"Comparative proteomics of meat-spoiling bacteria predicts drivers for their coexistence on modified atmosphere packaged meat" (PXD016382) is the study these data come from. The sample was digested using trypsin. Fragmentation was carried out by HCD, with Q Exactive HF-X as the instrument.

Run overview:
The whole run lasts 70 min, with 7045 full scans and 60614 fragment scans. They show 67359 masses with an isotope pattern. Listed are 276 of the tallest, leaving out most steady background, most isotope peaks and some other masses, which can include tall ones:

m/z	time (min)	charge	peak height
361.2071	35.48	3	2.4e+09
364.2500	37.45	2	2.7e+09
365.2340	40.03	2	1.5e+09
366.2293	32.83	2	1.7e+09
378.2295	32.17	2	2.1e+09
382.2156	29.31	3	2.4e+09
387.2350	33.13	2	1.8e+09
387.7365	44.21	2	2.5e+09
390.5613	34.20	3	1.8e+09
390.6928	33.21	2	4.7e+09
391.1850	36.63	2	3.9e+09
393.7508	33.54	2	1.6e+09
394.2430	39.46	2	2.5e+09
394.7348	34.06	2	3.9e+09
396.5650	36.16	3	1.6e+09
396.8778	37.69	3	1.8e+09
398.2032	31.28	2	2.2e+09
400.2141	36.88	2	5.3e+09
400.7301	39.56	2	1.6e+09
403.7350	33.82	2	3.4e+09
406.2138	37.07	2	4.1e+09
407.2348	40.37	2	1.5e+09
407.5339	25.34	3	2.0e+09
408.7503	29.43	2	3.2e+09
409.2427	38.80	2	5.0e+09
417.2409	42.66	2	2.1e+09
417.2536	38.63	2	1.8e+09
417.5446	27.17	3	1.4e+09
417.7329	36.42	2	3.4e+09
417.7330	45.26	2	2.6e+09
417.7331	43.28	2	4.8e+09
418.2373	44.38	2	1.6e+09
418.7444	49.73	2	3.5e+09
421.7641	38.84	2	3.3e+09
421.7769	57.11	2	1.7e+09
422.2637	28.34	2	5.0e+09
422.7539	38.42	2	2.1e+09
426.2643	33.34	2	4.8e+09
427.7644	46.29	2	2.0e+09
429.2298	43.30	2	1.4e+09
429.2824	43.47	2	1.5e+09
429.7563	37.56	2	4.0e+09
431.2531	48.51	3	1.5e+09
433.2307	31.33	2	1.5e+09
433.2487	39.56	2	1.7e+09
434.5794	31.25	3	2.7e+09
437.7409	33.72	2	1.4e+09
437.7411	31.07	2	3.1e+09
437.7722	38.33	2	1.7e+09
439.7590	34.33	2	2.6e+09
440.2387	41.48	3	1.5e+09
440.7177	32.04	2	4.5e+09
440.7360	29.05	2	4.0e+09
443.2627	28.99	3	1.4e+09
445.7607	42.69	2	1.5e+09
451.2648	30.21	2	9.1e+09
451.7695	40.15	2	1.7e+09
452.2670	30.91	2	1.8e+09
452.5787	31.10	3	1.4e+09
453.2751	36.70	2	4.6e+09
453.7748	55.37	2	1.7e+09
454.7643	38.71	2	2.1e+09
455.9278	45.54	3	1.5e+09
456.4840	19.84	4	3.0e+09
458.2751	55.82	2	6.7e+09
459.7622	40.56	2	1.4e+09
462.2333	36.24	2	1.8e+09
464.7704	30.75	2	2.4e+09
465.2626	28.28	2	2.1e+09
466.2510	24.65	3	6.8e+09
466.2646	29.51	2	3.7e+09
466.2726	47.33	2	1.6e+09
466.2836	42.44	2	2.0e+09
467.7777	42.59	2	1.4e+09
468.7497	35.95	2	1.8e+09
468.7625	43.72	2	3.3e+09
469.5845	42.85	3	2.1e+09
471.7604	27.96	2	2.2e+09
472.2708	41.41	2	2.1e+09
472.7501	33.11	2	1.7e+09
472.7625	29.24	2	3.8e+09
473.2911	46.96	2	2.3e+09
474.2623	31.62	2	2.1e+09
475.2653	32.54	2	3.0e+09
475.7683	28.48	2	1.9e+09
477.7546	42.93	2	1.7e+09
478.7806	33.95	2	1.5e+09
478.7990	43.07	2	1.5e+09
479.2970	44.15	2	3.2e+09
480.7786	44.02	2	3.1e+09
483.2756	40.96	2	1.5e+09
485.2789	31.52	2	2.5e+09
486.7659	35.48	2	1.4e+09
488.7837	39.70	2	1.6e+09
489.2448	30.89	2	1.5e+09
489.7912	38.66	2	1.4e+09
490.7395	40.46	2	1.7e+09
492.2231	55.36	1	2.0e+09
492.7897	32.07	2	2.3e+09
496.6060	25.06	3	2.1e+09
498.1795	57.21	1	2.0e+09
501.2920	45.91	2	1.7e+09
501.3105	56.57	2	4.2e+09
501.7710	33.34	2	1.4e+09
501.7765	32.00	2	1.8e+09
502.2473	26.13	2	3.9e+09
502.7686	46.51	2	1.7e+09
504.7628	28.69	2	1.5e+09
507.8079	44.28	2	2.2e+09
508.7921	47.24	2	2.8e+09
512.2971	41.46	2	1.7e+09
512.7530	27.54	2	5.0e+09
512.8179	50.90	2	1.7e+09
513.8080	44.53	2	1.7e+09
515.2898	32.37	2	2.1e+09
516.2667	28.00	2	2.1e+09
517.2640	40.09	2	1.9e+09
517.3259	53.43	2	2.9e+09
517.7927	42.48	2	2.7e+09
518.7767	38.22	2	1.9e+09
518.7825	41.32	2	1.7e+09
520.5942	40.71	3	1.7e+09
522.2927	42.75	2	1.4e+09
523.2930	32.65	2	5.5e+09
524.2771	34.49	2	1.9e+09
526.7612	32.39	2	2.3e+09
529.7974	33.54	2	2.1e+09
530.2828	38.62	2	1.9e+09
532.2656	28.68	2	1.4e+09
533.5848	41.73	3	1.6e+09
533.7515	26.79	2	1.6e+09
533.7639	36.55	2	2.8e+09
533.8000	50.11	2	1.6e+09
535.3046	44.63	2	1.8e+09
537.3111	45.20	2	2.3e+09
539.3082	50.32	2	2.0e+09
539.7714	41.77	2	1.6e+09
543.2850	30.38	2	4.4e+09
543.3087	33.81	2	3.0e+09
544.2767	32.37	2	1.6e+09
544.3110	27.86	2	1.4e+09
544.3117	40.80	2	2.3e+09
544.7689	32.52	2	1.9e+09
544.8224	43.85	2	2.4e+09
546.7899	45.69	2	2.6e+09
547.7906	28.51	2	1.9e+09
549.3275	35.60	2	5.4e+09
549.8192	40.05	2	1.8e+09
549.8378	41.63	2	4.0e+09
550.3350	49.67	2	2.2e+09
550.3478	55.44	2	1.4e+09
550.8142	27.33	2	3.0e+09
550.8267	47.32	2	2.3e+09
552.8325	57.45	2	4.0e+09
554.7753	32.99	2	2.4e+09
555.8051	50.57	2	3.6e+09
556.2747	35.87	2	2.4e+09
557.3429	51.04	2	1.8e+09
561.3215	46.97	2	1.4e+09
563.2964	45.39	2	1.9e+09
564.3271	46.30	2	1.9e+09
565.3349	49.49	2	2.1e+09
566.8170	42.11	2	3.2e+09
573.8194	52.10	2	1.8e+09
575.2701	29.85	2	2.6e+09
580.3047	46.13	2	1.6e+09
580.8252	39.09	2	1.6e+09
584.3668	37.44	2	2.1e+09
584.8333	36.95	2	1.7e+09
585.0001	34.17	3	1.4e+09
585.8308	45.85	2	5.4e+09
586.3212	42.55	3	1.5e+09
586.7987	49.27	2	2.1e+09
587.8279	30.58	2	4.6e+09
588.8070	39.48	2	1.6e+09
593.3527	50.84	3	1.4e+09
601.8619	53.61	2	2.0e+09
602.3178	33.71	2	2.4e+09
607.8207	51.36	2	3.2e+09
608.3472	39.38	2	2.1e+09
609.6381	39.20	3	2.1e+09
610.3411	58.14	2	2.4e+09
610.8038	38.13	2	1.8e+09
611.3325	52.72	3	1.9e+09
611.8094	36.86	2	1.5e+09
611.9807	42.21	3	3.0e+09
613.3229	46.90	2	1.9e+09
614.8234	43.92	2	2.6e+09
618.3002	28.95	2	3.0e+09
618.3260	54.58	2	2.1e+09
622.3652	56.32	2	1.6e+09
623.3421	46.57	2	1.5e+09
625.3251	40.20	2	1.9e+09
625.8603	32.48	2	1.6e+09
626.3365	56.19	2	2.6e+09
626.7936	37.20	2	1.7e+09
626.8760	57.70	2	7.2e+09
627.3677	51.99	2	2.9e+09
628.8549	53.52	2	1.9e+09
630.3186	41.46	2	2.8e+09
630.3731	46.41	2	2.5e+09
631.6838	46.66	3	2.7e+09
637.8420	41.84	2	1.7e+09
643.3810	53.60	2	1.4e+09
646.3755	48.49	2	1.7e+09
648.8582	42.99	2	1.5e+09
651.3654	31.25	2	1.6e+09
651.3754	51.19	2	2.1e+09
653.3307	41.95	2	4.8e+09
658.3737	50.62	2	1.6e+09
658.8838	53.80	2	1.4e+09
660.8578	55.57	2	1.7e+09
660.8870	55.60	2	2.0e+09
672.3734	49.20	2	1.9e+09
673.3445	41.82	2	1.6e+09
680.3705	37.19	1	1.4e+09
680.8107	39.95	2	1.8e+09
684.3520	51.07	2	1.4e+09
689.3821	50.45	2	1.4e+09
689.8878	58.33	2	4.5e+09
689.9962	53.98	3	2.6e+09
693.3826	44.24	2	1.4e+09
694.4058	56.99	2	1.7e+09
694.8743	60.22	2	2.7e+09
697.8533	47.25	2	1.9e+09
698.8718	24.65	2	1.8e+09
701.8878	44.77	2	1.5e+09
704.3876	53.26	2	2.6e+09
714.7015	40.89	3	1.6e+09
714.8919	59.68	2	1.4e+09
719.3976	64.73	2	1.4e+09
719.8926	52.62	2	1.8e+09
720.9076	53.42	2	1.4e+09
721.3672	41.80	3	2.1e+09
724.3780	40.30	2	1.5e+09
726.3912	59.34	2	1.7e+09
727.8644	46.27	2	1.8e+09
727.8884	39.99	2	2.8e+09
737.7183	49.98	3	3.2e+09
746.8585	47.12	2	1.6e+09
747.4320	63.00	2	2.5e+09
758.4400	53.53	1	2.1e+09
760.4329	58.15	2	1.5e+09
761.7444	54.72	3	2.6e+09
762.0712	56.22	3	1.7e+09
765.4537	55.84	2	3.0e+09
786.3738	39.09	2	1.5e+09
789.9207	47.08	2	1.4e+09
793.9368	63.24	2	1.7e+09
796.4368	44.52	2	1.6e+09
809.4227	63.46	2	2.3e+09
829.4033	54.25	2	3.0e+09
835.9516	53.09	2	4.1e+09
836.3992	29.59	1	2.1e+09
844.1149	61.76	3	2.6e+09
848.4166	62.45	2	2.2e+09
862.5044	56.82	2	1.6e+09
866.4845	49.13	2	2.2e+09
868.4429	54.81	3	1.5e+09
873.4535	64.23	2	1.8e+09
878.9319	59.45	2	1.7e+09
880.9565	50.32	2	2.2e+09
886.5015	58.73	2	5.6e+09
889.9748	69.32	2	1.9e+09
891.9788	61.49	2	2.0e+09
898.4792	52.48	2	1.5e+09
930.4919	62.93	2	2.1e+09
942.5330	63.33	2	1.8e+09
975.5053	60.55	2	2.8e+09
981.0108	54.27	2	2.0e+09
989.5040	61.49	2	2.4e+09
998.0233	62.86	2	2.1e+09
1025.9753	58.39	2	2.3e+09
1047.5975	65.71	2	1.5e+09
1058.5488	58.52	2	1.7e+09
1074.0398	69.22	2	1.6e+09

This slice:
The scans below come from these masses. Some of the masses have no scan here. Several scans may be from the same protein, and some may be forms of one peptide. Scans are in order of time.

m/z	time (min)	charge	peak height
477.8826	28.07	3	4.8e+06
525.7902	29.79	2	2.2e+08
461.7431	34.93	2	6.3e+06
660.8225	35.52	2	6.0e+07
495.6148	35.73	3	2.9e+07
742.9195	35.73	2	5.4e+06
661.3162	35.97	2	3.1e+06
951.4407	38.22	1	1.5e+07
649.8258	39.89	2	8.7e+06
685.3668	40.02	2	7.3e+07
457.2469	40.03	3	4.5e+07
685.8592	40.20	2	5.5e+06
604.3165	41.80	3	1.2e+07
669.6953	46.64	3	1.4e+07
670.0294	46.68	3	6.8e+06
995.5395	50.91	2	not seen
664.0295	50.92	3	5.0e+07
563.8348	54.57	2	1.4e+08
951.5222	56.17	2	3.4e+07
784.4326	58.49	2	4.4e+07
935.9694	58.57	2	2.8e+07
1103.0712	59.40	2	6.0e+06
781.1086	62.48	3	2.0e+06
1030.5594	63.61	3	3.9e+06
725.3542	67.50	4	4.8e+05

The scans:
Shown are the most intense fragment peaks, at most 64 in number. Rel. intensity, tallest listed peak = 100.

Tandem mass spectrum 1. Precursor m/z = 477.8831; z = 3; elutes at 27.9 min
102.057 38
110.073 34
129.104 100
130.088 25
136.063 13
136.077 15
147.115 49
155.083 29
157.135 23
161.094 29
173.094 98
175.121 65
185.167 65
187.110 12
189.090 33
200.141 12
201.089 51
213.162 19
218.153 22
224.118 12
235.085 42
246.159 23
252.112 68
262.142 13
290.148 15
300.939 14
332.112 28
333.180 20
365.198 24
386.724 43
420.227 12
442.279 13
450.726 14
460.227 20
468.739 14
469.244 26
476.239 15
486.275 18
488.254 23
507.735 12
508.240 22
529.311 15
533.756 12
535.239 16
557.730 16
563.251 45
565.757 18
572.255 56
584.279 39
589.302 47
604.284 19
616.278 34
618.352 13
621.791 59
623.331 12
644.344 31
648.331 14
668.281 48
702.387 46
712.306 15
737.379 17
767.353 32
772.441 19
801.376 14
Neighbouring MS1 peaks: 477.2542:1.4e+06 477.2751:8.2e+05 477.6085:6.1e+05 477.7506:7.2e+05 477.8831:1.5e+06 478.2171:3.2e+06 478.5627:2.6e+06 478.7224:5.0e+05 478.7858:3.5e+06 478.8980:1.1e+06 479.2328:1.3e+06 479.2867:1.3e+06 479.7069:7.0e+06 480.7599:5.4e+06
Candidate: AETDDVNHM[Oxidation]LDR
Probability correct: 0.99
Peak identities: imm(E) at 102.057, imm(H) at 110.073, a2 at 173.094, y1 at 175.121, b2 at 201.089, y2 at 290.148, y7++ at 450.726, y8-CH4SO++ at 476.239, y4-CH4SO at 486.275, y8++ at 508.240, y9-CH4SO++ at 533.756, y9++ at 565.757, y10-CH4SO++ at 584.279, y10++ at 616.278, y5-CH4SO at 623.331, y6-CH4SO at 737.379, y6 at 801.376

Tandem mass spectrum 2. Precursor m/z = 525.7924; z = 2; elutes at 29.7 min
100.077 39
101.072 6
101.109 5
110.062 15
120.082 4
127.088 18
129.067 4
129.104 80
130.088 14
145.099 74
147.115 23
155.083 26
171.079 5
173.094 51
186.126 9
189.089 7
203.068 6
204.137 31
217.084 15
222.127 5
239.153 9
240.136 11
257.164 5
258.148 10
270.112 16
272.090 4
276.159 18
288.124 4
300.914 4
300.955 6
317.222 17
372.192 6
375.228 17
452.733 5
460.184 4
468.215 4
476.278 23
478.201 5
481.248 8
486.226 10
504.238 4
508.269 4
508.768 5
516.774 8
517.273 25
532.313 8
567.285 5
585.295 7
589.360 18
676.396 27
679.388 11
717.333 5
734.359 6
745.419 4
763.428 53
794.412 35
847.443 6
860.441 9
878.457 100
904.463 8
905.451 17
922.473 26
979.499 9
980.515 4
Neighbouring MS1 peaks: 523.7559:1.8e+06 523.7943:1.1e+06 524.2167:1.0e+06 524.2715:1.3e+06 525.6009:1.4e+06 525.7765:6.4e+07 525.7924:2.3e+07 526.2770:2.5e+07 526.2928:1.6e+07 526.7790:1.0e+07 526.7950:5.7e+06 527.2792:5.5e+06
Candidate: KQDFSQLGK
Probability correct: 0.90
Peak identities: imm(Q) at 101.072, a1 at 101.109, imm(F) at 120.082, y1-H2O at 129.104, y1-NH3 at 130.088, y1 at 147.115, y2-H2O at 186.126, y2 at 204.137, b2-H2O at 239.153, b2-NH3 at 240.136, b2 at 257.164, y5-NH3++ at 258.148, y3 at 317.222, b3 at 372.192, b8++ at 452.733, QDFS internal at 478.201, p-NH3++ at 517.273, y5 at 532.313, y6 at 679.388, b6-NH3 at 717.333, b6 at 734.359, y7 at 794.412, b7 at 847.443, b8 at 904.463, y8-NH3 at 905.451, y8 at 922.473
Another precursor seems to contribute: ATDSSLTVEK/2 at m/z 525.78, with b2 at 173.094, y2 at 276.159, b3 at 288.124, y3 at 375.228, y4 at 476.278, y5 at 589.360, y6 at 676.396, y7 at 763.428, y8 at 878.457, y9 at 979.499

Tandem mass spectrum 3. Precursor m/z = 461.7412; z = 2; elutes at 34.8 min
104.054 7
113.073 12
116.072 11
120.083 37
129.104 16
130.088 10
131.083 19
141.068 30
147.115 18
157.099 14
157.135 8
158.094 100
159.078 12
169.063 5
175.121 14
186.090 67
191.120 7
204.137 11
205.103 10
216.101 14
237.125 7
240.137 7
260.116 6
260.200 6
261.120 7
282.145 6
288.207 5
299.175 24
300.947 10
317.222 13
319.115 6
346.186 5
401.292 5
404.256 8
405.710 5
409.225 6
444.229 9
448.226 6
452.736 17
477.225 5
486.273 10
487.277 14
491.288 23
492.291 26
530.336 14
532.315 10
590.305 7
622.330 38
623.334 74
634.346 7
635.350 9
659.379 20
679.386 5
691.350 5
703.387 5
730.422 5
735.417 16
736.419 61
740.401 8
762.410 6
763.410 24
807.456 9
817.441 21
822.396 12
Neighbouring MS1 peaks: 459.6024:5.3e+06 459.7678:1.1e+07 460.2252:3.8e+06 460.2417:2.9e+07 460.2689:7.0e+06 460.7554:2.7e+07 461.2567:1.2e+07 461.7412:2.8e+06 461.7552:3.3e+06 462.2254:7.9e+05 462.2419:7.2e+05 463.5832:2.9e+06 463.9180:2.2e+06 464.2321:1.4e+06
Compared with scan 2, the neutral mass is about 128.10 Da lighter. Recurring here: scan 2's y1, y2, y3, y5 and y6.
Candidate: QDFSQLGK
Probability correct: 0.90
Peak identities: imm(F) at 120.083, y1-H2O at 129.104, y1-NH3 at 130.088, y1 at 147.115, y2 at 204.137, a2 at 216.101, y3 at 317.222, p-H2O++ at 452.736, y5 at 532.315, y6 at 679.386
Another precursor seems to contribute: NAIMSSGIK/2 at m/z 460.76, with b2 at 186.090, y2 at 260.200, b3 at 299.175, y4 at 404.256, y5 at 491.288, y6 at 622.330, y7 at 735.417

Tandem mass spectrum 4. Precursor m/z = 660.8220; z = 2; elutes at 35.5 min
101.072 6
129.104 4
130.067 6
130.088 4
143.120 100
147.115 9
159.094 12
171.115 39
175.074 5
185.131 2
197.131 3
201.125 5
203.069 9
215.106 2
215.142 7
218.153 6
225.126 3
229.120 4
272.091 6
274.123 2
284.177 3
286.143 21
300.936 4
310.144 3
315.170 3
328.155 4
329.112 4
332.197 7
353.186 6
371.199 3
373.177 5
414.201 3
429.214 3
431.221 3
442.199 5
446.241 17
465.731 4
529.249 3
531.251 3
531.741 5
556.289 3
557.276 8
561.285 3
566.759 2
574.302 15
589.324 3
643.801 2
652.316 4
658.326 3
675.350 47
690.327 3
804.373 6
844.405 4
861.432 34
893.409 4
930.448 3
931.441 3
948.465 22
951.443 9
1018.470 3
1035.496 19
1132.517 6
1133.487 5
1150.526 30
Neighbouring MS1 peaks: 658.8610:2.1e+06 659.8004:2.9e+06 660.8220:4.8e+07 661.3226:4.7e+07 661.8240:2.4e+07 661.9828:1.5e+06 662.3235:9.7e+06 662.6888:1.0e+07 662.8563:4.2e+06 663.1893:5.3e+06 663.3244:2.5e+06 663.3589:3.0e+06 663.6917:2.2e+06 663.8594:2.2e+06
Candidate: GIDSSWTQNNAK
Probability correct: 0.99
Peak identities: imm(Q) at 101.072, y1-H2O at 129.104, y1-NH3 at 130.088, a2 at 143.120, y1 at 147.115, imm(W) at 159.094, b2 at 171.115, SS internal at 175.074, y2-NH3 at 201.125, DS internal at 203.069, y2 at 218.153, ID internal at 229.120, SW internal at 274.123, b3 at 286.143, y3-NH3 at 315.170, y3 at 332.197, b4 at 373.177, y4-NH3 at 429.214, y7++ at 431.221, b5-H2O at 442.199, y4 at 446.241, y8-H2O++ at 465.731, y5-NH3 at 557.276, y10-H2O++ at 566.759, y5 at 574.302, y6-NH3 at 658.326, y6 at 675.350, y7-NH3 at 844.405, y7 at 861.432, y8-H2O at 930.448, y8-NH3 at 931.441, y8 at 948.465, y9-NH3 at 1018.470, y9 at 1035.496, y10-H2O at 1132.517, y10 at 1150.526

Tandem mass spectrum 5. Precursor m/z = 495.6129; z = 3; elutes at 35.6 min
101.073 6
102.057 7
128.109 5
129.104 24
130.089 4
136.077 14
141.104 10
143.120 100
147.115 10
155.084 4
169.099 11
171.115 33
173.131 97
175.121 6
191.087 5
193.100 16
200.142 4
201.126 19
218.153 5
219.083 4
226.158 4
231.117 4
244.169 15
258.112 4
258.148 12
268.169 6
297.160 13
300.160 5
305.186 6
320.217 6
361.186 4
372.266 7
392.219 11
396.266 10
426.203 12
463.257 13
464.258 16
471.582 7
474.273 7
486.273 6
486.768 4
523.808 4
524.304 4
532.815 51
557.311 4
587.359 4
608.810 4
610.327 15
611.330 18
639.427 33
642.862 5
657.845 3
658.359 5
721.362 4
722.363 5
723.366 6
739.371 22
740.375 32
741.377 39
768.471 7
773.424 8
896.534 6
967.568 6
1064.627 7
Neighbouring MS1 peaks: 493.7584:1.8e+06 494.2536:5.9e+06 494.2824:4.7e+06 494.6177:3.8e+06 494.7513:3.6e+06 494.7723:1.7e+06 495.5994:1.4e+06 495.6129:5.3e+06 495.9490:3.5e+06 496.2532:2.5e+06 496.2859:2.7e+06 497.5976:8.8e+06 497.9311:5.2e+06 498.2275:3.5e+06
Candidate: SIGYPAQEPGIKPK
Probability correct: 0.99
Peak identities: imm(Q) at 101.073, imm(E) at 102.057, y1-H2O at 129.104, y1-NH3 at 130.089, imm(Y) at 136.077, y1 at 147.115, a2 at 173.131, b2 at 201.126, y2-H2O at 226.158, y2 at 244.169, b3 at 258.148, PGI internal at 268.169, PAQ internal at 297.160, y6++ at 320.217, y3 at 372.266, PGIK internal at 396.266, PAQE internal at 426.203, y10-H2O++ at 523.808, y10-NH3++ at 524.304, y10++ at 532.815, y6 at 639.427, y12++ at 642.862, y7 at 768.471, y8 at 896.534, y9 at 967.568, y10 at 1064.627

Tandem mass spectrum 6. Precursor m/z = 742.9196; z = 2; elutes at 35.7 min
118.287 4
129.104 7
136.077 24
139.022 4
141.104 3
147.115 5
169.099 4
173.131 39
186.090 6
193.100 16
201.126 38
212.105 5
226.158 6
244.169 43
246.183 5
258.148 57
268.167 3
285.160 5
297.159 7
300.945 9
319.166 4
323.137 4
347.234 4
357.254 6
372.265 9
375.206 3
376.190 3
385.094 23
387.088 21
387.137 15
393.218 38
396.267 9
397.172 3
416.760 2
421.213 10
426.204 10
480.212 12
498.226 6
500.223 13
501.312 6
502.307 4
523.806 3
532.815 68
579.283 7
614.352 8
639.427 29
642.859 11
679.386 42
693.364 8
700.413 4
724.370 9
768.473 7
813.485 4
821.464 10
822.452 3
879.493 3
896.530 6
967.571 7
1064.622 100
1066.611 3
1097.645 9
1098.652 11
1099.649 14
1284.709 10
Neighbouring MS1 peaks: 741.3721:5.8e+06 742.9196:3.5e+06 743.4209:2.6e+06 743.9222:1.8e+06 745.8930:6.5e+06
Same neutral mass as scan 5, in a different charge state and at about the same time. Recurring here: that scan's y3, y6, y7, y8, y9, y10, y10++ and y12++.
Candidate: SIGYPAQEPGIKPK
Probability correct: 0.99
Peak identities: y1-H2O at 129.104, imm(Y) at 136.077, PA-CO internal at 141.104, y1 at 147.115, PA internal at 169.099, a2 at 173.131, b2 at 201.126, y2-H2O at 226.158, y2 at 244.169, b3 at 258.148, PGI internal at 268.167, PAQ internal at 297.159, y3 at 372.265, a4 at 393.218, PGIK internal at 396.267, b4 at 421.213, PAQE internal at 426.204, y10-H2O++ at 523.806, y10++ at 532.815, y11++ at 614.352, y6 at 639.427, y12++ at 642.859, y7 at 768.473, y8 at 896.530, y9 at 967.571, y10 at 1064.622, y12 at 1284.709

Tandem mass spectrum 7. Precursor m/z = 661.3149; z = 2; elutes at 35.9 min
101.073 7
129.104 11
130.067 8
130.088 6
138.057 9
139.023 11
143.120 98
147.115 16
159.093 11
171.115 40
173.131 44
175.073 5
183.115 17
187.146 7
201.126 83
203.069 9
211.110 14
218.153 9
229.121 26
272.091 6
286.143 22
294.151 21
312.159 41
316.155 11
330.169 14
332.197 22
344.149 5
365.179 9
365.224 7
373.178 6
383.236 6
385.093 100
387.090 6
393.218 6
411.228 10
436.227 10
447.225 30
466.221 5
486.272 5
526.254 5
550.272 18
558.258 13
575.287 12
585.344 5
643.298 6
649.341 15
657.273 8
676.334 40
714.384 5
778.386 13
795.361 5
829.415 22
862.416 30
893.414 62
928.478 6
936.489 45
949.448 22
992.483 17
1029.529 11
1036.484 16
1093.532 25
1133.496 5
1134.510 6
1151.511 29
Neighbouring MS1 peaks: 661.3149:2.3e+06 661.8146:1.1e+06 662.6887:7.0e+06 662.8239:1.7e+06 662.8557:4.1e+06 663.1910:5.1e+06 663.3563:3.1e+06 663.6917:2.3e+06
Against scan 4, this peptide measures about 0.99 Da heavier. The peaks in common include that scan's b2, b3, b4, y1, y2 and y3. Shifted by that mass: scan 4's y4 to 447.225, y5 to 575.287, y6 to 676.334, y7 to 862.416, y8 to 949.448.
Candidate: GIDSSWTQN[Deamidated]NAK
Probability correct: 0.90
Not ruled out: GIDSSWTQNN[Deamidated]AK - 0.05
The site of the modification is ambiguous.
Peak identities for the leading candidate: imm(Q) at 101.073, y1-H2O at 129.104, y1-NH3 at 130.088, a2 at 143.120, y1 at 147.115, imm(W) at 159.093, b2 at 171.115, SS internal at 175.073, y2-NH3 at 201.126, DS internal at 203.069, y2 at 218.153, ID internal at 229.121, b3 at 286.143, IDS internal at 316.155, y3 at 332.197, b4 at 373.178, y4 at 447.225, y8-H2O++ at 466.221, y5-NH3 at 558.258, y5 at 575.287, y6 at 676.334, y7 at 862.416, y8 at 949.448, y9 at 1036.484, y10-H2O at 1133.496, y10 at 1151.511

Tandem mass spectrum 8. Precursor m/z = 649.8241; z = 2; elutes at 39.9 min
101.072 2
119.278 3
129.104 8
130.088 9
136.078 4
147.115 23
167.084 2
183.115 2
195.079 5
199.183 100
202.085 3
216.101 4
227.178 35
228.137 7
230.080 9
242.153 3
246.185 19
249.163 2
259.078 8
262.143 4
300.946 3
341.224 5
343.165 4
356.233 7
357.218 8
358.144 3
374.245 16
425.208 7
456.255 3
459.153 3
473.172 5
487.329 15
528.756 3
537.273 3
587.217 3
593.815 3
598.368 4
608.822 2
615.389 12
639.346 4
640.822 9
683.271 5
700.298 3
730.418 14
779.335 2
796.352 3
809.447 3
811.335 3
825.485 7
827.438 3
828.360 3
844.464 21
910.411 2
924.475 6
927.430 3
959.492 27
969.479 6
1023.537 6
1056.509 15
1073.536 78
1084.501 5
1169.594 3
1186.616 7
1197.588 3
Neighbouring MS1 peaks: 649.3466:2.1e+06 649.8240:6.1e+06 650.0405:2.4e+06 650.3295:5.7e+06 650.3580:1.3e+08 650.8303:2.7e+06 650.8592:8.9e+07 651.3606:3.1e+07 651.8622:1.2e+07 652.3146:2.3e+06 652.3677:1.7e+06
Candidate: QM[Oxidation]VDAVTIYDK
Probability correct: 0.90
Peak identities: a1 at 101.072, y1-H2O at 129.104, y1-NH3 at 130.088, imm(Y) at 136.078, y1 at 147.115, b2-NH3 at 259.078, y2 at 262.143, b3-NH3 at 358.144, y3 at 425.208, b4-NH3 at 473.172, y5 at 639.346, p-H2O++ at 640.822, y7 at 809.447, y8 at 924.475, y9 at 1023.537
Another precursor seems to contribute: LLNDNDQLQVK/2 at m/z 650.36, with b2 at 227.178, y2 at 246.185, b3 at 341.224, y3 at 374.245, y4 at 487.329, y5 at 615.389, y6 at 730.418, y7 at 844.464, y8 at 959.492, y9 at 1073.536, y10 at 1186.616

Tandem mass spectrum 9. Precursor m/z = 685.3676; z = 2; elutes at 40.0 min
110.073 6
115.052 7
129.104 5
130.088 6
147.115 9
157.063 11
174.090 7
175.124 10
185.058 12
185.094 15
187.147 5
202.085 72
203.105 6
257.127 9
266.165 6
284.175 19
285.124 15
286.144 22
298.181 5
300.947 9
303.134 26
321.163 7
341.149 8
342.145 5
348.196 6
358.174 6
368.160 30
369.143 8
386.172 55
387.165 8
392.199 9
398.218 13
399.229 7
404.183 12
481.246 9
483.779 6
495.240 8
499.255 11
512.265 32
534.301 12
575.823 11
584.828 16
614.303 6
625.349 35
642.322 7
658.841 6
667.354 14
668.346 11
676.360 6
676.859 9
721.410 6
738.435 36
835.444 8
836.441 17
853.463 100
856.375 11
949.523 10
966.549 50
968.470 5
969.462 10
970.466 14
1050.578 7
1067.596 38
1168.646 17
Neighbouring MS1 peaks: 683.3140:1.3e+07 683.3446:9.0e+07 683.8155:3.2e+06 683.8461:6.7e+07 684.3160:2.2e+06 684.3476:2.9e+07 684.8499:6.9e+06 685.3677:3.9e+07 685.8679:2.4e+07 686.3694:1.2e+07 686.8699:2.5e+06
Candidate: SNTTIDLLNNHK
Probability correct: 0.99
Peak identities: imm(H) at 110.073, y1-H2O at 129.104, y1-NH3 at 130.088, y1 at 147.115, a2 at 174.090, b2-NH3 at 185.058, TT-H2O internal at 185.094, b2 at 202.085, TT internal at 203.105, y2-H2O at 266.165, y2 at 284.175, b3-H2O at 285.124, b3 at 303.134, b4-H2O at 386.172, y3 at 398.218, b4 at 404.183, y8++ at 483.779, y4-NH3 at 495.240, b5-H2O at 499.255, y4 at 512.265, y9++ at 534.301, y10-H2O++ at 575.823, y10++ at 584.828, y5 at 625.349, p-H2O++ at 676.360, p-NH3++ at 676.859, y6-NH3 at 721.410, y6 at 738.435, y7-NH3 at 836.441, y7 at 853.463, y8-NH3 at 949.523, y8 at 966.549, y9-NH3 at 1050.578, y9 at 1067.596, y10 at 1168.646

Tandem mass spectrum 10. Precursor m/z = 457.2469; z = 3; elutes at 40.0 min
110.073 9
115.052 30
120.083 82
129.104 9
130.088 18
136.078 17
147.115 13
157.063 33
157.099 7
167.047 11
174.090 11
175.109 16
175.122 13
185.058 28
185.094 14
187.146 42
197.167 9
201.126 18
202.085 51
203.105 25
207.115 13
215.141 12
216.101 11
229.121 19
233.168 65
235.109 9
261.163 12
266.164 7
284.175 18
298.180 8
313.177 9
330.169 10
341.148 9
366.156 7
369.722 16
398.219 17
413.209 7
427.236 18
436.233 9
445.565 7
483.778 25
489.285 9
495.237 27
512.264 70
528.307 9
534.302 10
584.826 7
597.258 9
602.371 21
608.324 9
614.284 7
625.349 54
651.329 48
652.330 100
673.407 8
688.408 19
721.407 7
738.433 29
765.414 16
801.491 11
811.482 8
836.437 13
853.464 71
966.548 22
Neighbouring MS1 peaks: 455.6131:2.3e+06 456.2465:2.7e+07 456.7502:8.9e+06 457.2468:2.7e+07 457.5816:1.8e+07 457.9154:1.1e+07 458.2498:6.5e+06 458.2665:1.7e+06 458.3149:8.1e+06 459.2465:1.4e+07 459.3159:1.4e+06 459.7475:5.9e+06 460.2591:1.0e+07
The same neutral mass as scan 9, in a different charge state and at about the same time. Recurring here: scan 9's y4, y5, y6, y7, y8, y8++, y9++ and y10++.
Candidate: SNTTIDLLNNHK
Probability correct: 0.99
Peak identities: imm(H) at 110.073, y1-H2O at 129.104, y1-NH3 at 130.088, y1 at 147.115, a2 at 174.090, TT-CO internal at 175.109, b2-NH3 at 185.058, TT-H2O internal at 185.094, TI-CO internal at 187.146, ID-CO internal at 201.126, b2 at 202.085, TT internal at 203.105, TI internal at 215.141, NT internal at 216.101, ID internal at 229.121, y2-H2O at 266.164, y2 at 284.175, y5++ at 313.177, TID internal at 330.169, NNH internal at 366.156, y6++ at 369.722, y3 at 398.219, y7++ at 427.236, y8++ at 483.778, y4-NH3 at 495.237, y4 at 512.264, y9++ at 534.302, y10++ at 584.826, y5-NH3 at 608.324, b6-H2O at 614.284, y5 at 625.349, y6-NH3 at 721.407, y6 at 738.433, y7-NH3 at 836.437, y7 at 853.464, y8 at 966.548

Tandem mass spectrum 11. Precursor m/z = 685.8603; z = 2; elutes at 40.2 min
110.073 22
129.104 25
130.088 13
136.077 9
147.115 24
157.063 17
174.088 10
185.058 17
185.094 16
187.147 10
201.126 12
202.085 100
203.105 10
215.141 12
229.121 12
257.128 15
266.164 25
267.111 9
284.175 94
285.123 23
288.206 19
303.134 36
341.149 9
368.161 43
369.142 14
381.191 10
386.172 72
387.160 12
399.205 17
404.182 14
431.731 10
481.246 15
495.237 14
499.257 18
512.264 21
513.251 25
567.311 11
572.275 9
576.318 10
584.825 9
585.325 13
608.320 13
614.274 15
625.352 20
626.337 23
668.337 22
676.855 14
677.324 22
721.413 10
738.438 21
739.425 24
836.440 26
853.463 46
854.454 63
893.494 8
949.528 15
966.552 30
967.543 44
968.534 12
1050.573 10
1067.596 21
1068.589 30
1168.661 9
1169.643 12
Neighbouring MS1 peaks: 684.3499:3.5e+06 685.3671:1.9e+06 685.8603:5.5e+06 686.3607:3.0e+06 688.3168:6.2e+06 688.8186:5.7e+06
Against scan 9, this peptide measures about 0.99 Da heavier. The peaks in common include scan 9's b2, b3, b4, y1 and y2. Shifted by that mass: that scan's y3 to 399.205, y4 to 513.251, y5 to 626.337, y6 to 739.425, y7 to 854.454.
Candidate: SNTTIDLLNN[Deamidated]HK
Probability correct: 0.90
Not ruled out: SNTTIDLLNNHK selected as M+1 - 0.05
A deamidated peptide is hard to tell from a heavier isotope of the unmodified one.
Peak identities for the leading candidate: imm(H) at 110.073, y1-H2O at 129.104, y1-NH3 at 130.088, y1 at 147.115, a2 at 174.088, b2-NH3 at 185.058, TT-H2O internal at 185.094, TI-CO internal at 187.147, ID-CO internal at 201.126, b2 at 202.085, TT internal at 203.105, TI internal at 215.141, ID internal at 229.121, y2-H2O at 266.164, y2 at 284.175, b3-H2O at 285.123, b3 at 303.134, y3-H2O at 381.191, b4-H2O at 386.172, b4-NH3 at 387.160, y3 at 399.205, b4 at 404.182, y4-H2O at 495.237, b5-H2O at 499.257, y4 at 513.251, y10-H2O++ at 576.318, y10++ at 585.325, b6-H2O at 614.274, y5 at 626.337, p-H2O++ at 676.855, y6 at 739.425, y7-H2O at 836.440, y7 at 854.454, y8-H2O at 949.528, y8 at 967.543, y9-H2O at 1050.573, y9 at 1068.589, y10 at 1169.643

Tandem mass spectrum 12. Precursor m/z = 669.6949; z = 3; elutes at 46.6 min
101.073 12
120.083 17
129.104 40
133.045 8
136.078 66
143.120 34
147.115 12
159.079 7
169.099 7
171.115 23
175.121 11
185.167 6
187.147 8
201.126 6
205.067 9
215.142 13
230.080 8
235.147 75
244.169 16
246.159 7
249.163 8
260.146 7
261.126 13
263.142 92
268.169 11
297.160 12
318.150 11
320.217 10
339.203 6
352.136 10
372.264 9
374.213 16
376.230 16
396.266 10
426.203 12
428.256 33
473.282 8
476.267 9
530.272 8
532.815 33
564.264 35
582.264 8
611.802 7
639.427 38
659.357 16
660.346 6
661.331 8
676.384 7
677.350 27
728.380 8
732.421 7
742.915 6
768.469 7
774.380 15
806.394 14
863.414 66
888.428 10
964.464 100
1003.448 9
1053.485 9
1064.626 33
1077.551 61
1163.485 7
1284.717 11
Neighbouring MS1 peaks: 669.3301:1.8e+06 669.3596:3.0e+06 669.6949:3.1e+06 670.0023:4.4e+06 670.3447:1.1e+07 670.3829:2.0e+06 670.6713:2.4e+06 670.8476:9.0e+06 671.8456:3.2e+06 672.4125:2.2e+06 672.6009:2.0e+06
Candidate: AVM[Oxidation]GFSIGYPAQEPGIKPK selected as M+1
Probability correct: 0.99
Peak identities: imm(Q) at 101.073, imm(F) at 120.083, y1-H2O at 129.104, imm(Y) at 136.078, a2 at 143.120, y1 at 147.115, b2 at 171.115, y2 at 244.169, PGI internal at 268.169, PAQ internal at 297.160, b3 at 318.150, y6++ at 320.217, M[Oxidation]GF internal at 352.136, y3 at 372.264, y7-NH3++ at 376.230, PGIK internal at 396.266, PAQE internal at 426.203, y10++ at 532.815, y6 at 639.427, y14++ at 742.915, y7 at 768.469, y10 at 1064.626, y12 at 1284.717

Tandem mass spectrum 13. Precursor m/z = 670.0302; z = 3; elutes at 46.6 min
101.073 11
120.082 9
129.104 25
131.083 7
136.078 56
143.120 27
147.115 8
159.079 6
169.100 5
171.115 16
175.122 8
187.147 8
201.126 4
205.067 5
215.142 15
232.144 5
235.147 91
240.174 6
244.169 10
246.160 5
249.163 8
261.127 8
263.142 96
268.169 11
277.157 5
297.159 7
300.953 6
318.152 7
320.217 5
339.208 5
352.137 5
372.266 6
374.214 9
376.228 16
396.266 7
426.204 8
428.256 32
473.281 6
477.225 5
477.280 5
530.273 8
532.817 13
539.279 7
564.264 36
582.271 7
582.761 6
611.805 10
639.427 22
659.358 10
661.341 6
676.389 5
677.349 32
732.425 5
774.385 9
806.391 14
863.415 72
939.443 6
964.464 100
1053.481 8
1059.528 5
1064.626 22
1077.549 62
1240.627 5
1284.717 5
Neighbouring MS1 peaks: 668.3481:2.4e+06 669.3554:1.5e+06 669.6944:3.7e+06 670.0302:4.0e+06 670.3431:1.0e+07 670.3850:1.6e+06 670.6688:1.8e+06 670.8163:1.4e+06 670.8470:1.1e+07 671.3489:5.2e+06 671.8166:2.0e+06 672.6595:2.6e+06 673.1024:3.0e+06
Candidate: AVM[Oxidation]GFSIGYPAQEPGIKPK selected as M+2
Probability correct: 0.90
Peak identities: imm(Q) at 101.073, imm(F) at 120.082, y1-H2O at 129.104, imm(Y) at 136.078, a2 at 143.120, y1 at 147.115, b2 at 171.115, y2 at 244.169, PGI internal at 268.169, PAQ internal at 297.159, b3 at 318.152, y6++ at 320.217, M[Oxidation]GF internal at 352.137, y3 at 372.266, y7-NH3++ at 376.228, PGIK internal at 396.266, PAQE internal at 426.204, y10++ at 532.817, y6 at 639.427, y10 at 1064.626, y12 at 1284.717

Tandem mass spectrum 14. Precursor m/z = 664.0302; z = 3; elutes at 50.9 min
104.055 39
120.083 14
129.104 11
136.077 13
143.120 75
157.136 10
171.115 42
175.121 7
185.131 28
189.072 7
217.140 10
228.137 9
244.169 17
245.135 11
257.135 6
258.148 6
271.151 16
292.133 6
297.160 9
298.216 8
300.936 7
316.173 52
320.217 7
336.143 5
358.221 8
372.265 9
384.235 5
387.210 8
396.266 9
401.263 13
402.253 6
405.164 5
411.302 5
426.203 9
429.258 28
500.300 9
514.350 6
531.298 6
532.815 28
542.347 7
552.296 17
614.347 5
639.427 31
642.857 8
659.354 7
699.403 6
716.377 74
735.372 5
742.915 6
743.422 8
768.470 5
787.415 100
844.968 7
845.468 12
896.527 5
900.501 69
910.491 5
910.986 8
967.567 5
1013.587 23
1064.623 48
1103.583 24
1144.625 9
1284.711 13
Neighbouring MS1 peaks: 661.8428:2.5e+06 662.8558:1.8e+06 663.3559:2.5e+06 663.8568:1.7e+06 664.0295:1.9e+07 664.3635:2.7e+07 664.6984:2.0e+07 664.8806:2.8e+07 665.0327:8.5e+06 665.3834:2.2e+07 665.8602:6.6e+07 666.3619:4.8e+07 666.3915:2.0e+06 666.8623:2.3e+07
Relative to scan 6, this peptide measures about 505.24 Da heavier. Shared peaks include that scan's y7, y8, y9, y10, y10++, y11++, y12 and y12++.
Candidate: AVMGFSIGYPAQEPGIKPK
Probability correct: 0.99
Peak identities: imm(M) at 104.055, imm(F) at 120.083, y1-H2O at 129.104, imm(Y) at 136.077, a2 at 143.120, b2 at 171.115, y2 at 244.169, SIG internal at 258.148, GFS internal at 292.133, PAQ internal at 297.160, y6++ at 320.217, MGF internal at 336.143, y3 at 372.265, PGIK internal at 396.266, PAQE internal at 426.203, y10++ at 532.815, y11++ at 614.347, y6 at 639.427, y12++ at 642.857, y13++ at 699.403, y14++ at 742.915, y14++ iso1 at 743.422, y7 at 768.470, y16++ at 844.968, y16++ iso1 at 845.468, y8 at 896.527, y17++ at 910.491, y17++ iso1 at 910.986, y9 at 967.567, y10 at 1064.623, y12 at 1284.711
Another precursor seems to contribute: LAMLLAGQENIR/2 at m/z 664.88, with y1 at 175.121, b2 at 185.131, b3 at 316.173, y3 at 402.253, b4 at 429.258, y4 at 531.298, b5 at 542.347, y5 at 659.354, y6 at 716.377, y7 at 787.415, y8 at 900.501, y9 at 1013.587, y10 at 1144.625

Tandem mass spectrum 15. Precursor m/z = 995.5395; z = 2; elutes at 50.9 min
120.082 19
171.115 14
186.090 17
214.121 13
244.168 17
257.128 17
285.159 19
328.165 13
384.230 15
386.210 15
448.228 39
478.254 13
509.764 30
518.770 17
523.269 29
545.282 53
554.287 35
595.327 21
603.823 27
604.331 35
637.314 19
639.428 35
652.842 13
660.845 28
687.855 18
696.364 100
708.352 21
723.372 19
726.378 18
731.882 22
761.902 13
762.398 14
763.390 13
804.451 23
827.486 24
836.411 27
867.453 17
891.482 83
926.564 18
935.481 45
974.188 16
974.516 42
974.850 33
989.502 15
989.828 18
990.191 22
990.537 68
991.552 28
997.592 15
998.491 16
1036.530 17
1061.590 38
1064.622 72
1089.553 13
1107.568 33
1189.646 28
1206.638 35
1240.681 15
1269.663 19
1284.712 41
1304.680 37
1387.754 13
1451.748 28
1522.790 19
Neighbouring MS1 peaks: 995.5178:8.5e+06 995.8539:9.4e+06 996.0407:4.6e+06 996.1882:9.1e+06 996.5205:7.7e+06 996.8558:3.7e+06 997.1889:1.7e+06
Same neutral mass as scan 14, in a different charge state and at about the same time. The peaks in common include that scan's b2, y2, y6, y10 and y12.
Candidate: AVMGFSIGYPAQEPGIKPK
Probability correct: 0.90
Peak identities: imm(F) at 120.082, b2 at 171.115, y2 at 244.168, y6 at 639.428, b8 at 763.390, y10 at 1064.622, y12 at 1284.712
Another precursor seems to contribute: ATGGVHNAQVTAVNAAAFDQAVSSLRPM[Oxidation]GK/3 at m/z 995.52, with b5 at 386.210, y4 at 448.228, b6 at 523.269, y5 at 604.331, b7 at 637.314, b8 at 708.352, y7 at 804.451, b9 at 836.411, y8 at 891.482, b10 at 935.481, b11 at 1036.530, y10 at 1061.590, b12 at 1107.568, y11 at 1189.646, b13 at 1206.638, y12 at 1304.680, y13 at 1451.748, y14 at 1522.790

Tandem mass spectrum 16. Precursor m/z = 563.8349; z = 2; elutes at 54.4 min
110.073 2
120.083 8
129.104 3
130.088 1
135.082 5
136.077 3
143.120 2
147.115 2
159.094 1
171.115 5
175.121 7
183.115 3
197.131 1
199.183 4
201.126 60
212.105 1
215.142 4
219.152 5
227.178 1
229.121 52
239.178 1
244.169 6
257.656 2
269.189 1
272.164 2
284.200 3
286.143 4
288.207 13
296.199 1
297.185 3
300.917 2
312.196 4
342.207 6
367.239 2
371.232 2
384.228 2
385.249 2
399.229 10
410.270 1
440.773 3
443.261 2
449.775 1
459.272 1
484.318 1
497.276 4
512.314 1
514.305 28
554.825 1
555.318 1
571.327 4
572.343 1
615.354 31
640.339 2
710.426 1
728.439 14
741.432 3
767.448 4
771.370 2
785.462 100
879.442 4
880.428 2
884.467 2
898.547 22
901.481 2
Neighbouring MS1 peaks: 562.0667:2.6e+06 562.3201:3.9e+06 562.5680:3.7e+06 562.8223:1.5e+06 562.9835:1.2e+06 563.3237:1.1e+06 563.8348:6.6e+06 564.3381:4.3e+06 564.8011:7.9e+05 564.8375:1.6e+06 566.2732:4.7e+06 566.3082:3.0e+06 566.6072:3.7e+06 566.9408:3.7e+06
Candidate: DLIGLTPEIR
Probability correct: 0.99
Peak identities: IG-CO internal at 143.120, IG internal at 171.115, y1 at 175.121, LT-H2O internal at 197.131, LI-CO internal at 199.183, a2 at 201.126, LT internal at 215.142, LI internal at 227.178, b2 at 229.121, GLT internal at 272.164, LIG internal at 284.200, y2 at 288.207, LTP internal at 312.196, b3 at 342.207, a4 at 371.232, y7-H2O++ at 384.228, IGLT internal at 385.249, b4 at 399.229, y8-H2O++ at 440.773, y8++ at 449.775, a5 at 484.318, y4-NH3 at 497.276, b5 at 512.314, y4 at 514.305, p-H2O++ at 554.825, p-NH3++ at 555.318, y5 at 615.354, y6-H2O at 710.426, y6 at 728.439, y7-H2O at 767.448, y7 at 785.462, y8 at 898.547

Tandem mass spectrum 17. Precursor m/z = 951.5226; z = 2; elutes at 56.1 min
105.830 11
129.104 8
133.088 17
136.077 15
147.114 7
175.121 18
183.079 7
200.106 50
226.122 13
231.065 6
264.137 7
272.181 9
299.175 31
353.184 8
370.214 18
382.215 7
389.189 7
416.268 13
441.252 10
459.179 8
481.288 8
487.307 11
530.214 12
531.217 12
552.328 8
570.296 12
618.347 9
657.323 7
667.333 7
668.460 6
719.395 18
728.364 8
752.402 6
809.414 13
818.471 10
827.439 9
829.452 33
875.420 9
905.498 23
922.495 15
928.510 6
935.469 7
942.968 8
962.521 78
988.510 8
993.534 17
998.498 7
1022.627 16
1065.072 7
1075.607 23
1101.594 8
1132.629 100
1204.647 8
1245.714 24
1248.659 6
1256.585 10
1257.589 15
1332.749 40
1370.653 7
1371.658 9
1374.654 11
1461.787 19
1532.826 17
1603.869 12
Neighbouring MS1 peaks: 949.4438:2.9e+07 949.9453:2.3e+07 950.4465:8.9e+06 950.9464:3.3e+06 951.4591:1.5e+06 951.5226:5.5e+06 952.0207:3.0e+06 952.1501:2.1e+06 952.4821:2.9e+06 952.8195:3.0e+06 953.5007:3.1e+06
Candidate: AQVAAESLGLGSVTMAGALR
Probability correct: 0.99
Peak identities: y1 at 175.121, b2-NH3 at 183.079, b2 at 200.106, b3 at 299.175, b4-NH3 at 353.184, b4 at 370.214, y4 at 416.268, b5 at 441.252, y5 at 487.307, b6 at 570.296, y6 at 618.347, b7 at 657.323, y7 at 719.395, b8-H2O at 752.402, y8 at 818.471, b9 at 827.439, y9 at 905.498, y10 at 962.521, y11 at 1075.607, y12 at 1132.629, y13 at 1245.714, y14 at 1332.749, y15 at 1461.787, y16 at 1532.826, y17 at 1603.869
Another precursor seems to contribute: QYYAEFLIEQNELDK/2 at m/z 951.97, with y1 at 147.114, y7 at 875.420, y8 at 988.510, y9 at 1101.594, y10 at 1248.659

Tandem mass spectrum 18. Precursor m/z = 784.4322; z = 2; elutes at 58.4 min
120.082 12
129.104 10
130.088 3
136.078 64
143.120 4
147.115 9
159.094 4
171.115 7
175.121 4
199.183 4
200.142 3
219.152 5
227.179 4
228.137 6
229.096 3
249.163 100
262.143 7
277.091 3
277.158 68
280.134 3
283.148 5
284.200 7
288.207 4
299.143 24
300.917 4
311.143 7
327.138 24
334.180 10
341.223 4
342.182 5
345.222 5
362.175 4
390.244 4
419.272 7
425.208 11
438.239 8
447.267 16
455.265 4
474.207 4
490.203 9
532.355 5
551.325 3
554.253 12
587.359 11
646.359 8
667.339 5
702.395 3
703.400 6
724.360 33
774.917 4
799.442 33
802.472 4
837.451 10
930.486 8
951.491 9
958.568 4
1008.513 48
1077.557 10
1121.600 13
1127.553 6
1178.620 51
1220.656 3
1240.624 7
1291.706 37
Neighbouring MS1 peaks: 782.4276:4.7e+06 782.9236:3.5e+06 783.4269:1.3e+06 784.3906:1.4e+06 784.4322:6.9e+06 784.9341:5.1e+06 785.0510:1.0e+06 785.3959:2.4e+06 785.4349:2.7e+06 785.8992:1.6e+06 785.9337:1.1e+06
Candidate: YIIGLGNIGLEYDK
Probability correct: 0.99
Peak identities: y1-H2O at 129.104, y1-NH3 at 130.088, imm(Y) at 136.078, IG-CO internal at 143.120, y1 at 147.115, IG internal at 171.115, II-CO internal at 199.183, NI-CO internal at 200.142, II internal at 227.179, NI internal at 228.137, a2 at 249.163, y2 at 262.143, b2 at 277.158, IIG internal at 284.200, IGLG internal at 341.223, GLGN internal at 342.182, b3 at 390.244, a4 at 419.272, y3 at 425.208, b4 at 447.267, y4 at 554.253, y12++ at 646.359, y5 at 667.339, y6 at 724.360, y7 at 837.451, y8 at 951.491, y9 at 1008.513, y10 at 1121.600, y11 at 1178.620, y12 at 1291.706

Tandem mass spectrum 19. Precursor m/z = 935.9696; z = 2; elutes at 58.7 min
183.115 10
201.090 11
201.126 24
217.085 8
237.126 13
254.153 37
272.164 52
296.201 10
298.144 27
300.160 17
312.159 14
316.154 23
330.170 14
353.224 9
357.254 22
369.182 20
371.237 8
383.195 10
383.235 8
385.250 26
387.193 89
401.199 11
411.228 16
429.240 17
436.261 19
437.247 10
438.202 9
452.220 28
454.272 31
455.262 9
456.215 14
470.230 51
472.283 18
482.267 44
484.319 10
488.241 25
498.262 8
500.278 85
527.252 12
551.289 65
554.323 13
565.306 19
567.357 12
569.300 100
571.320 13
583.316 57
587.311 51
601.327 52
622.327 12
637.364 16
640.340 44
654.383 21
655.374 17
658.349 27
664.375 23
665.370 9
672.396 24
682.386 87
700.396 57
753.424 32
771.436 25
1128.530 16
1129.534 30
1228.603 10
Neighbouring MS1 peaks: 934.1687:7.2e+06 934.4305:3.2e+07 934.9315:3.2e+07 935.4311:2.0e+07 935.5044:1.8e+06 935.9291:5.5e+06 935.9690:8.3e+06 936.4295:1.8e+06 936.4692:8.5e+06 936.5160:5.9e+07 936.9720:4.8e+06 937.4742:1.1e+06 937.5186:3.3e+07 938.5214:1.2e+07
Candidate: AEITTQVGMAYIESAMR
Probability correct: 0.60
Peak identities: b2 at 201.090, b5-H2O at 498.262, y9-H2O++ at 527.252, y10 at 1128.530

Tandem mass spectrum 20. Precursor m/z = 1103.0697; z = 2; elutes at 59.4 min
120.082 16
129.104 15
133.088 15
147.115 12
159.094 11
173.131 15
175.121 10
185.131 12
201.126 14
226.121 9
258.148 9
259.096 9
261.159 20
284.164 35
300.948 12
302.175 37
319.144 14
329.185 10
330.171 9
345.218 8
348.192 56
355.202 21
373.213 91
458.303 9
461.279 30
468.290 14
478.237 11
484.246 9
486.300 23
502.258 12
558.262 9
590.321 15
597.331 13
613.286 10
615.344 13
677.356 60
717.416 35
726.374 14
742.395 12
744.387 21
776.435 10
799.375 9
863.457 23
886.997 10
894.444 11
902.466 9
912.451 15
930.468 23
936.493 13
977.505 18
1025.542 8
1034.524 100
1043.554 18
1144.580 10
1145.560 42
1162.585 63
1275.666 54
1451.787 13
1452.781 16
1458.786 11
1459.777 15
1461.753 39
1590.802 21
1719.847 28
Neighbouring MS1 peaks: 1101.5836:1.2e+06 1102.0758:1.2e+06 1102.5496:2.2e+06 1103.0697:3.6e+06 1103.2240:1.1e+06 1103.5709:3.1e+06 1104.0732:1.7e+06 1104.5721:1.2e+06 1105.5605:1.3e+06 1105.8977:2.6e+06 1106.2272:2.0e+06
Candidate: STLAIEEWIQGNSVSELSNK
Probability correct: 0.99
Peak identities: y1-H2O at 129.104, y1 at 147.115, imm(W) at 159.094, LS-CO internal at 173.131, LA internal at 185.131, LS internal at 201.126, EE internal at 259.096, y2 at 261.159, b3-H2O at 284.164, b3 at 302.175, SEL internal at 330.171, a4 at 345.218, y3 at 348.192, b4-H2O at 355.202, b4 at 373.213, a5 at 458.303, y4 at 461.279, b5-H2O at 468.290, b5 at 486.300, IEEW internal at 558.262, y5 at 590.321, b6-H2O at 597.331, b6 at 615.344, y6 at 677.356, b7-H2O at 726.374, b7 at 744.387, y8 at 863.457, b8-H2O at 912.451, b8 at 930.468, y9 at 977.505, b9-H2O at 1025.542, y10 at 1034.524, b9 at 1043.554, y11-H2O at 1144.580, y11-NH3 at 1145.560, y11 at 1162.585, y12 at 1275.666, y13 at 1461.753, y14 at 1590.802, y15 at 1719.847

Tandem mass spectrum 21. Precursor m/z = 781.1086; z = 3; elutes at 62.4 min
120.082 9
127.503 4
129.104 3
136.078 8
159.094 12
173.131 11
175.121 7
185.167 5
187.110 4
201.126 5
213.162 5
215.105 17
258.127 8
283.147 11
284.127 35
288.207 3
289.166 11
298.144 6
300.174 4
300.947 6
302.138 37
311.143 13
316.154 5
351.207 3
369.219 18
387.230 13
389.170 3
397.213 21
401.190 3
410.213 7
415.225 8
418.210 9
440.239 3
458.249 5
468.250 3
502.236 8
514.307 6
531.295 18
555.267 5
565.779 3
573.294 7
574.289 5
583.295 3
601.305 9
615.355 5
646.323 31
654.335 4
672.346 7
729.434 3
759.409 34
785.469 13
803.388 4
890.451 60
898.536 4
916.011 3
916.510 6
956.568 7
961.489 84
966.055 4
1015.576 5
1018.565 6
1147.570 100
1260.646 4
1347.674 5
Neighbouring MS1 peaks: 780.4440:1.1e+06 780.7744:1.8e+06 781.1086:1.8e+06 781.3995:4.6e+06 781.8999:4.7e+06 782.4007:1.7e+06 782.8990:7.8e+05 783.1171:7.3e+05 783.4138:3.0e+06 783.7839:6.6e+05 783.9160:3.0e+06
Candidate: YFVVTVDFNKDLIGLTPEIR selected as M+2
Probability correct: 0.45
Not ruled out: YFVVTVDFN[Deamidated]KDLIGLTPEIR selected as M+1 - 0.45
A deamidated peptide is hard to tell from a heavier isotope of the unmodified one.
Peak identities for the leading candidate: imm(F) at 120.082, imm(Y) at 136.078, y1 at 175.121, a2 at 283.147, y2 at 288.207, b2 at 311.143, b3 at 410.213, y4 at 514.307, y5 at 615.355, y7 at 785.469, y16++ at 916.011, y16++ iso1 at 916.510

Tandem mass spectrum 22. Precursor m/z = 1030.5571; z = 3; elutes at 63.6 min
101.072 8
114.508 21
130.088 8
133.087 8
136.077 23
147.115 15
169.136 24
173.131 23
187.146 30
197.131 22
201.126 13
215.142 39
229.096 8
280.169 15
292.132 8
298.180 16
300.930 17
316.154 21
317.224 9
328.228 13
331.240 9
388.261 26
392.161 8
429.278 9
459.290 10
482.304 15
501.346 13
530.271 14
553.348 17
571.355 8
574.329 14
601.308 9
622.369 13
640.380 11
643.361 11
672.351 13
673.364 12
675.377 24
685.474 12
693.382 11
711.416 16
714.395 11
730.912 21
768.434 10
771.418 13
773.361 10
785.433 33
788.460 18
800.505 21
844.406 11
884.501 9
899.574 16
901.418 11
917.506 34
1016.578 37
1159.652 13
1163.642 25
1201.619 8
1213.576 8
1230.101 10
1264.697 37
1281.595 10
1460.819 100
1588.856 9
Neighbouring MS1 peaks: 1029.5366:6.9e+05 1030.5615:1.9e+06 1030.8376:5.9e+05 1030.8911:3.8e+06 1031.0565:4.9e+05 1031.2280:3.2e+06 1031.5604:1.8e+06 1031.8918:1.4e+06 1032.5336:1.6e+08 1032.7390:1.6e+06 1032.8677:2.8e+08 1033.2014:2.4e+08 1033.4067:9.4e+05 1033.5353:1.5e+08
Candidate: TILTAASAGPNINNYQPVTFVEITDQALK
Probability correct: 0.99
Peak identities: imm(Q) at 101.072, y1-NH3 at 130.088, imm(Y) at 136.077, y1 at 147.115, VT-CO internal at 173.131, a2 at 187.146, b2-H2O at 197.131, VT internal at 201.126, b2 at 215.142, NN internal at 229.096, PVT-H2O internal at 280.169, YQ internal at 292.132, PVT internal at 298.180, b3 at 328.228, y3 at 331.240, NNY internal at 392.161, b4 at 429.278, b5-H2O at 482.304, b6-H2O at 553.348, b6 at 571.355, y5 at 574.329, b7-H2O at 640.380, PVTFVE internal at 673.364, y6 at 675.377, b8-H2O at 711.416, y13++ at 730.912, b9-H2O at 768.434, y7 at 788.460, y8 at 917.506, y9 at 1016.578, y10 at 1163.642, y11 at 1264.697, y13 at 1460.819, y14 at 1588.856

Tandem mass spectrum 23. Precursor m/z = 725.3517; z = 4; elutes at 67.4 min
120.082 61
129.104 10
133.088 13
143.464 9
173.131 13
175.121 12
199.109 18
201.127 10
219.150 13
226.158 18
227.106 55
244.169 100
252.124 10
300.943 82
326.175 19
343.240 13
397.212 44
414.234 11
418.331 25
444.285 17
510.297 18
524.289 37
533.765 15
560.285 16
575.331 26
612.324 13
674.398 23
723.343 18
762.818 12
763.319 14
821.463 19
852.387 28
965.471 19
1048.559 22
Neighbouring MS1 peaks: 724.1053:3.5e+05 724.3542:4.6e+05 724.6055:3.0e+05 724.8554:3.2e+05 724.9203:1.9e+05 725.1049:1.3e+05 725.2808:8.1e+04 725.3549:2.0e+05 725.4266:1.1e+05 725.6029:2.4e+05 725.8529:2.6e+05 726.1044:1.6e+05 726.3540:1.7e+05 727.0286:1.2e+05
Candidate: not identified

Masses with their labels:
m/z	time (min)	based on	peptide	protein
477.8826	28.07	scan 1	AETDDVNHM[Oxidation]LDR	pth
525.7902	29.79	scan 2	KQDFSQLGK	Nitroreductase family protein (A0A9Q3SX59)
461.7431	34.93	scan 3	QDFSQLGK	Nitroreductase family protein (A0A9Q3SX59)
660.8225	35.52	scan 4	GIDSSWTQNNAK	Nitroreductase family protein (A0A9Q3SX59)
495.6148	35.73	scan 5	SIGYPAQEPGIKPK	Nitroreductase family protein (A0A9Q3SX59)
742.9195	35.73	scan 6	SIGYPAQEPGIKPK	Nitroreductase family protein (A0A9Q3SX59)
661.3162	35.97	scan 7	GIDSSWTQN[Deamidated]NAK (site uncertain)	Nitroreductase family protein (A0A9Q3SX59)
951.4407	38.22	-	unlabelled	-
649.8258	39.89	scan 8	QM[Oxidation]VDAVTIYDK	a variant or close relative of Nitroreductase family protein (A0A9Q3SX59)
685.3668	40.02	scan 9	SNTTIDLLNNHK	Nitroreductase family protein (A0A9Q3SX59)
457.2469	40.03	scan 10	SNTTIDLLNNHK	Nitroreductase family protein (A0A9Q3SX59)
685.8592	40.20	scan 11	SNTTIDLLNN[Deamidated]HK	Nitroreductase family protein (A0A9Q3SX59)
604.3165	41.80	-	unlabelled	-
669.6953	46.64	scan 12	AVM[Oxidation]GFSIGYPAQEPGIKPK selected as M+1	Nitroreductase family protein (A0A9Q3SX59)
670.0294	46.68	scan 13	AVM[Oxidation]GFSIGYPAQEPGIKPK selected as M+2	Nitroreductase family protein (A0A9Q3SX59)
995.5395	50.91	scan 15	AVMGFSIGYPAQEPGIKPK	Nitroreductase family protein (A0A9Q3SX59)
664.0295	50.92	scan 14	AVMGFSIGYPAQEPGIKPK	Nitroreductase family protein (A0A9Q3SX59)
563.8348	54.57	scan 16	DLIGLTPEIR	Nitroreductase family protein (A0A9Q3SX59)
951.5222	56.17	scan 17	AQVAAESLGLGSVTMAGALR	Nitroreductase family protein (A0A9Q3SX59)
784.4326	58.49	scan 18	YIIGLGNIGLEYDK	pth
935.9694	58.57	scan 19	AEITTQVGMAYIESAMR (uncertain)	Nitroreductase family protein (A0A9Q3SX59), if the peptide is right
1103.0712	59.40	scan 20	STLAIEEWIQGNSVSELSNK	pth
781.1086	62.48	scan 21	YFVVTVDFNKDLIGLTPEIR selected as M+2 (uncertain)	Nitroreductase family protein (A0A9Q3SX59)
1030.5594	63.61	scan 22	TILTAASAGPNINNYQPVTFVEITDQALK	Nitroreductase family protein (A0A9Q3SX59)
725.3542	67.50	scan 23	unlabelled	-

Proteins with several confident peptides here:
- Scans 1, 18 and 20: 3 peptides of Peptidyl-tRNA hydrolase (pth, A0ABM9V6J1). These scans cover residues 3-16 and 155-186 of its 189 residues.
- Scans 2, 3, 4, 5, 6, 7, 8, 9, 10, 11, 12, 13, 14, 15, 16, 17, 21 and 22: 11 peptides of Nitroreductase family protein (KIJ12_00810, A0A9Q3SX59) or of its close relatives. Scan 19 may belong here too.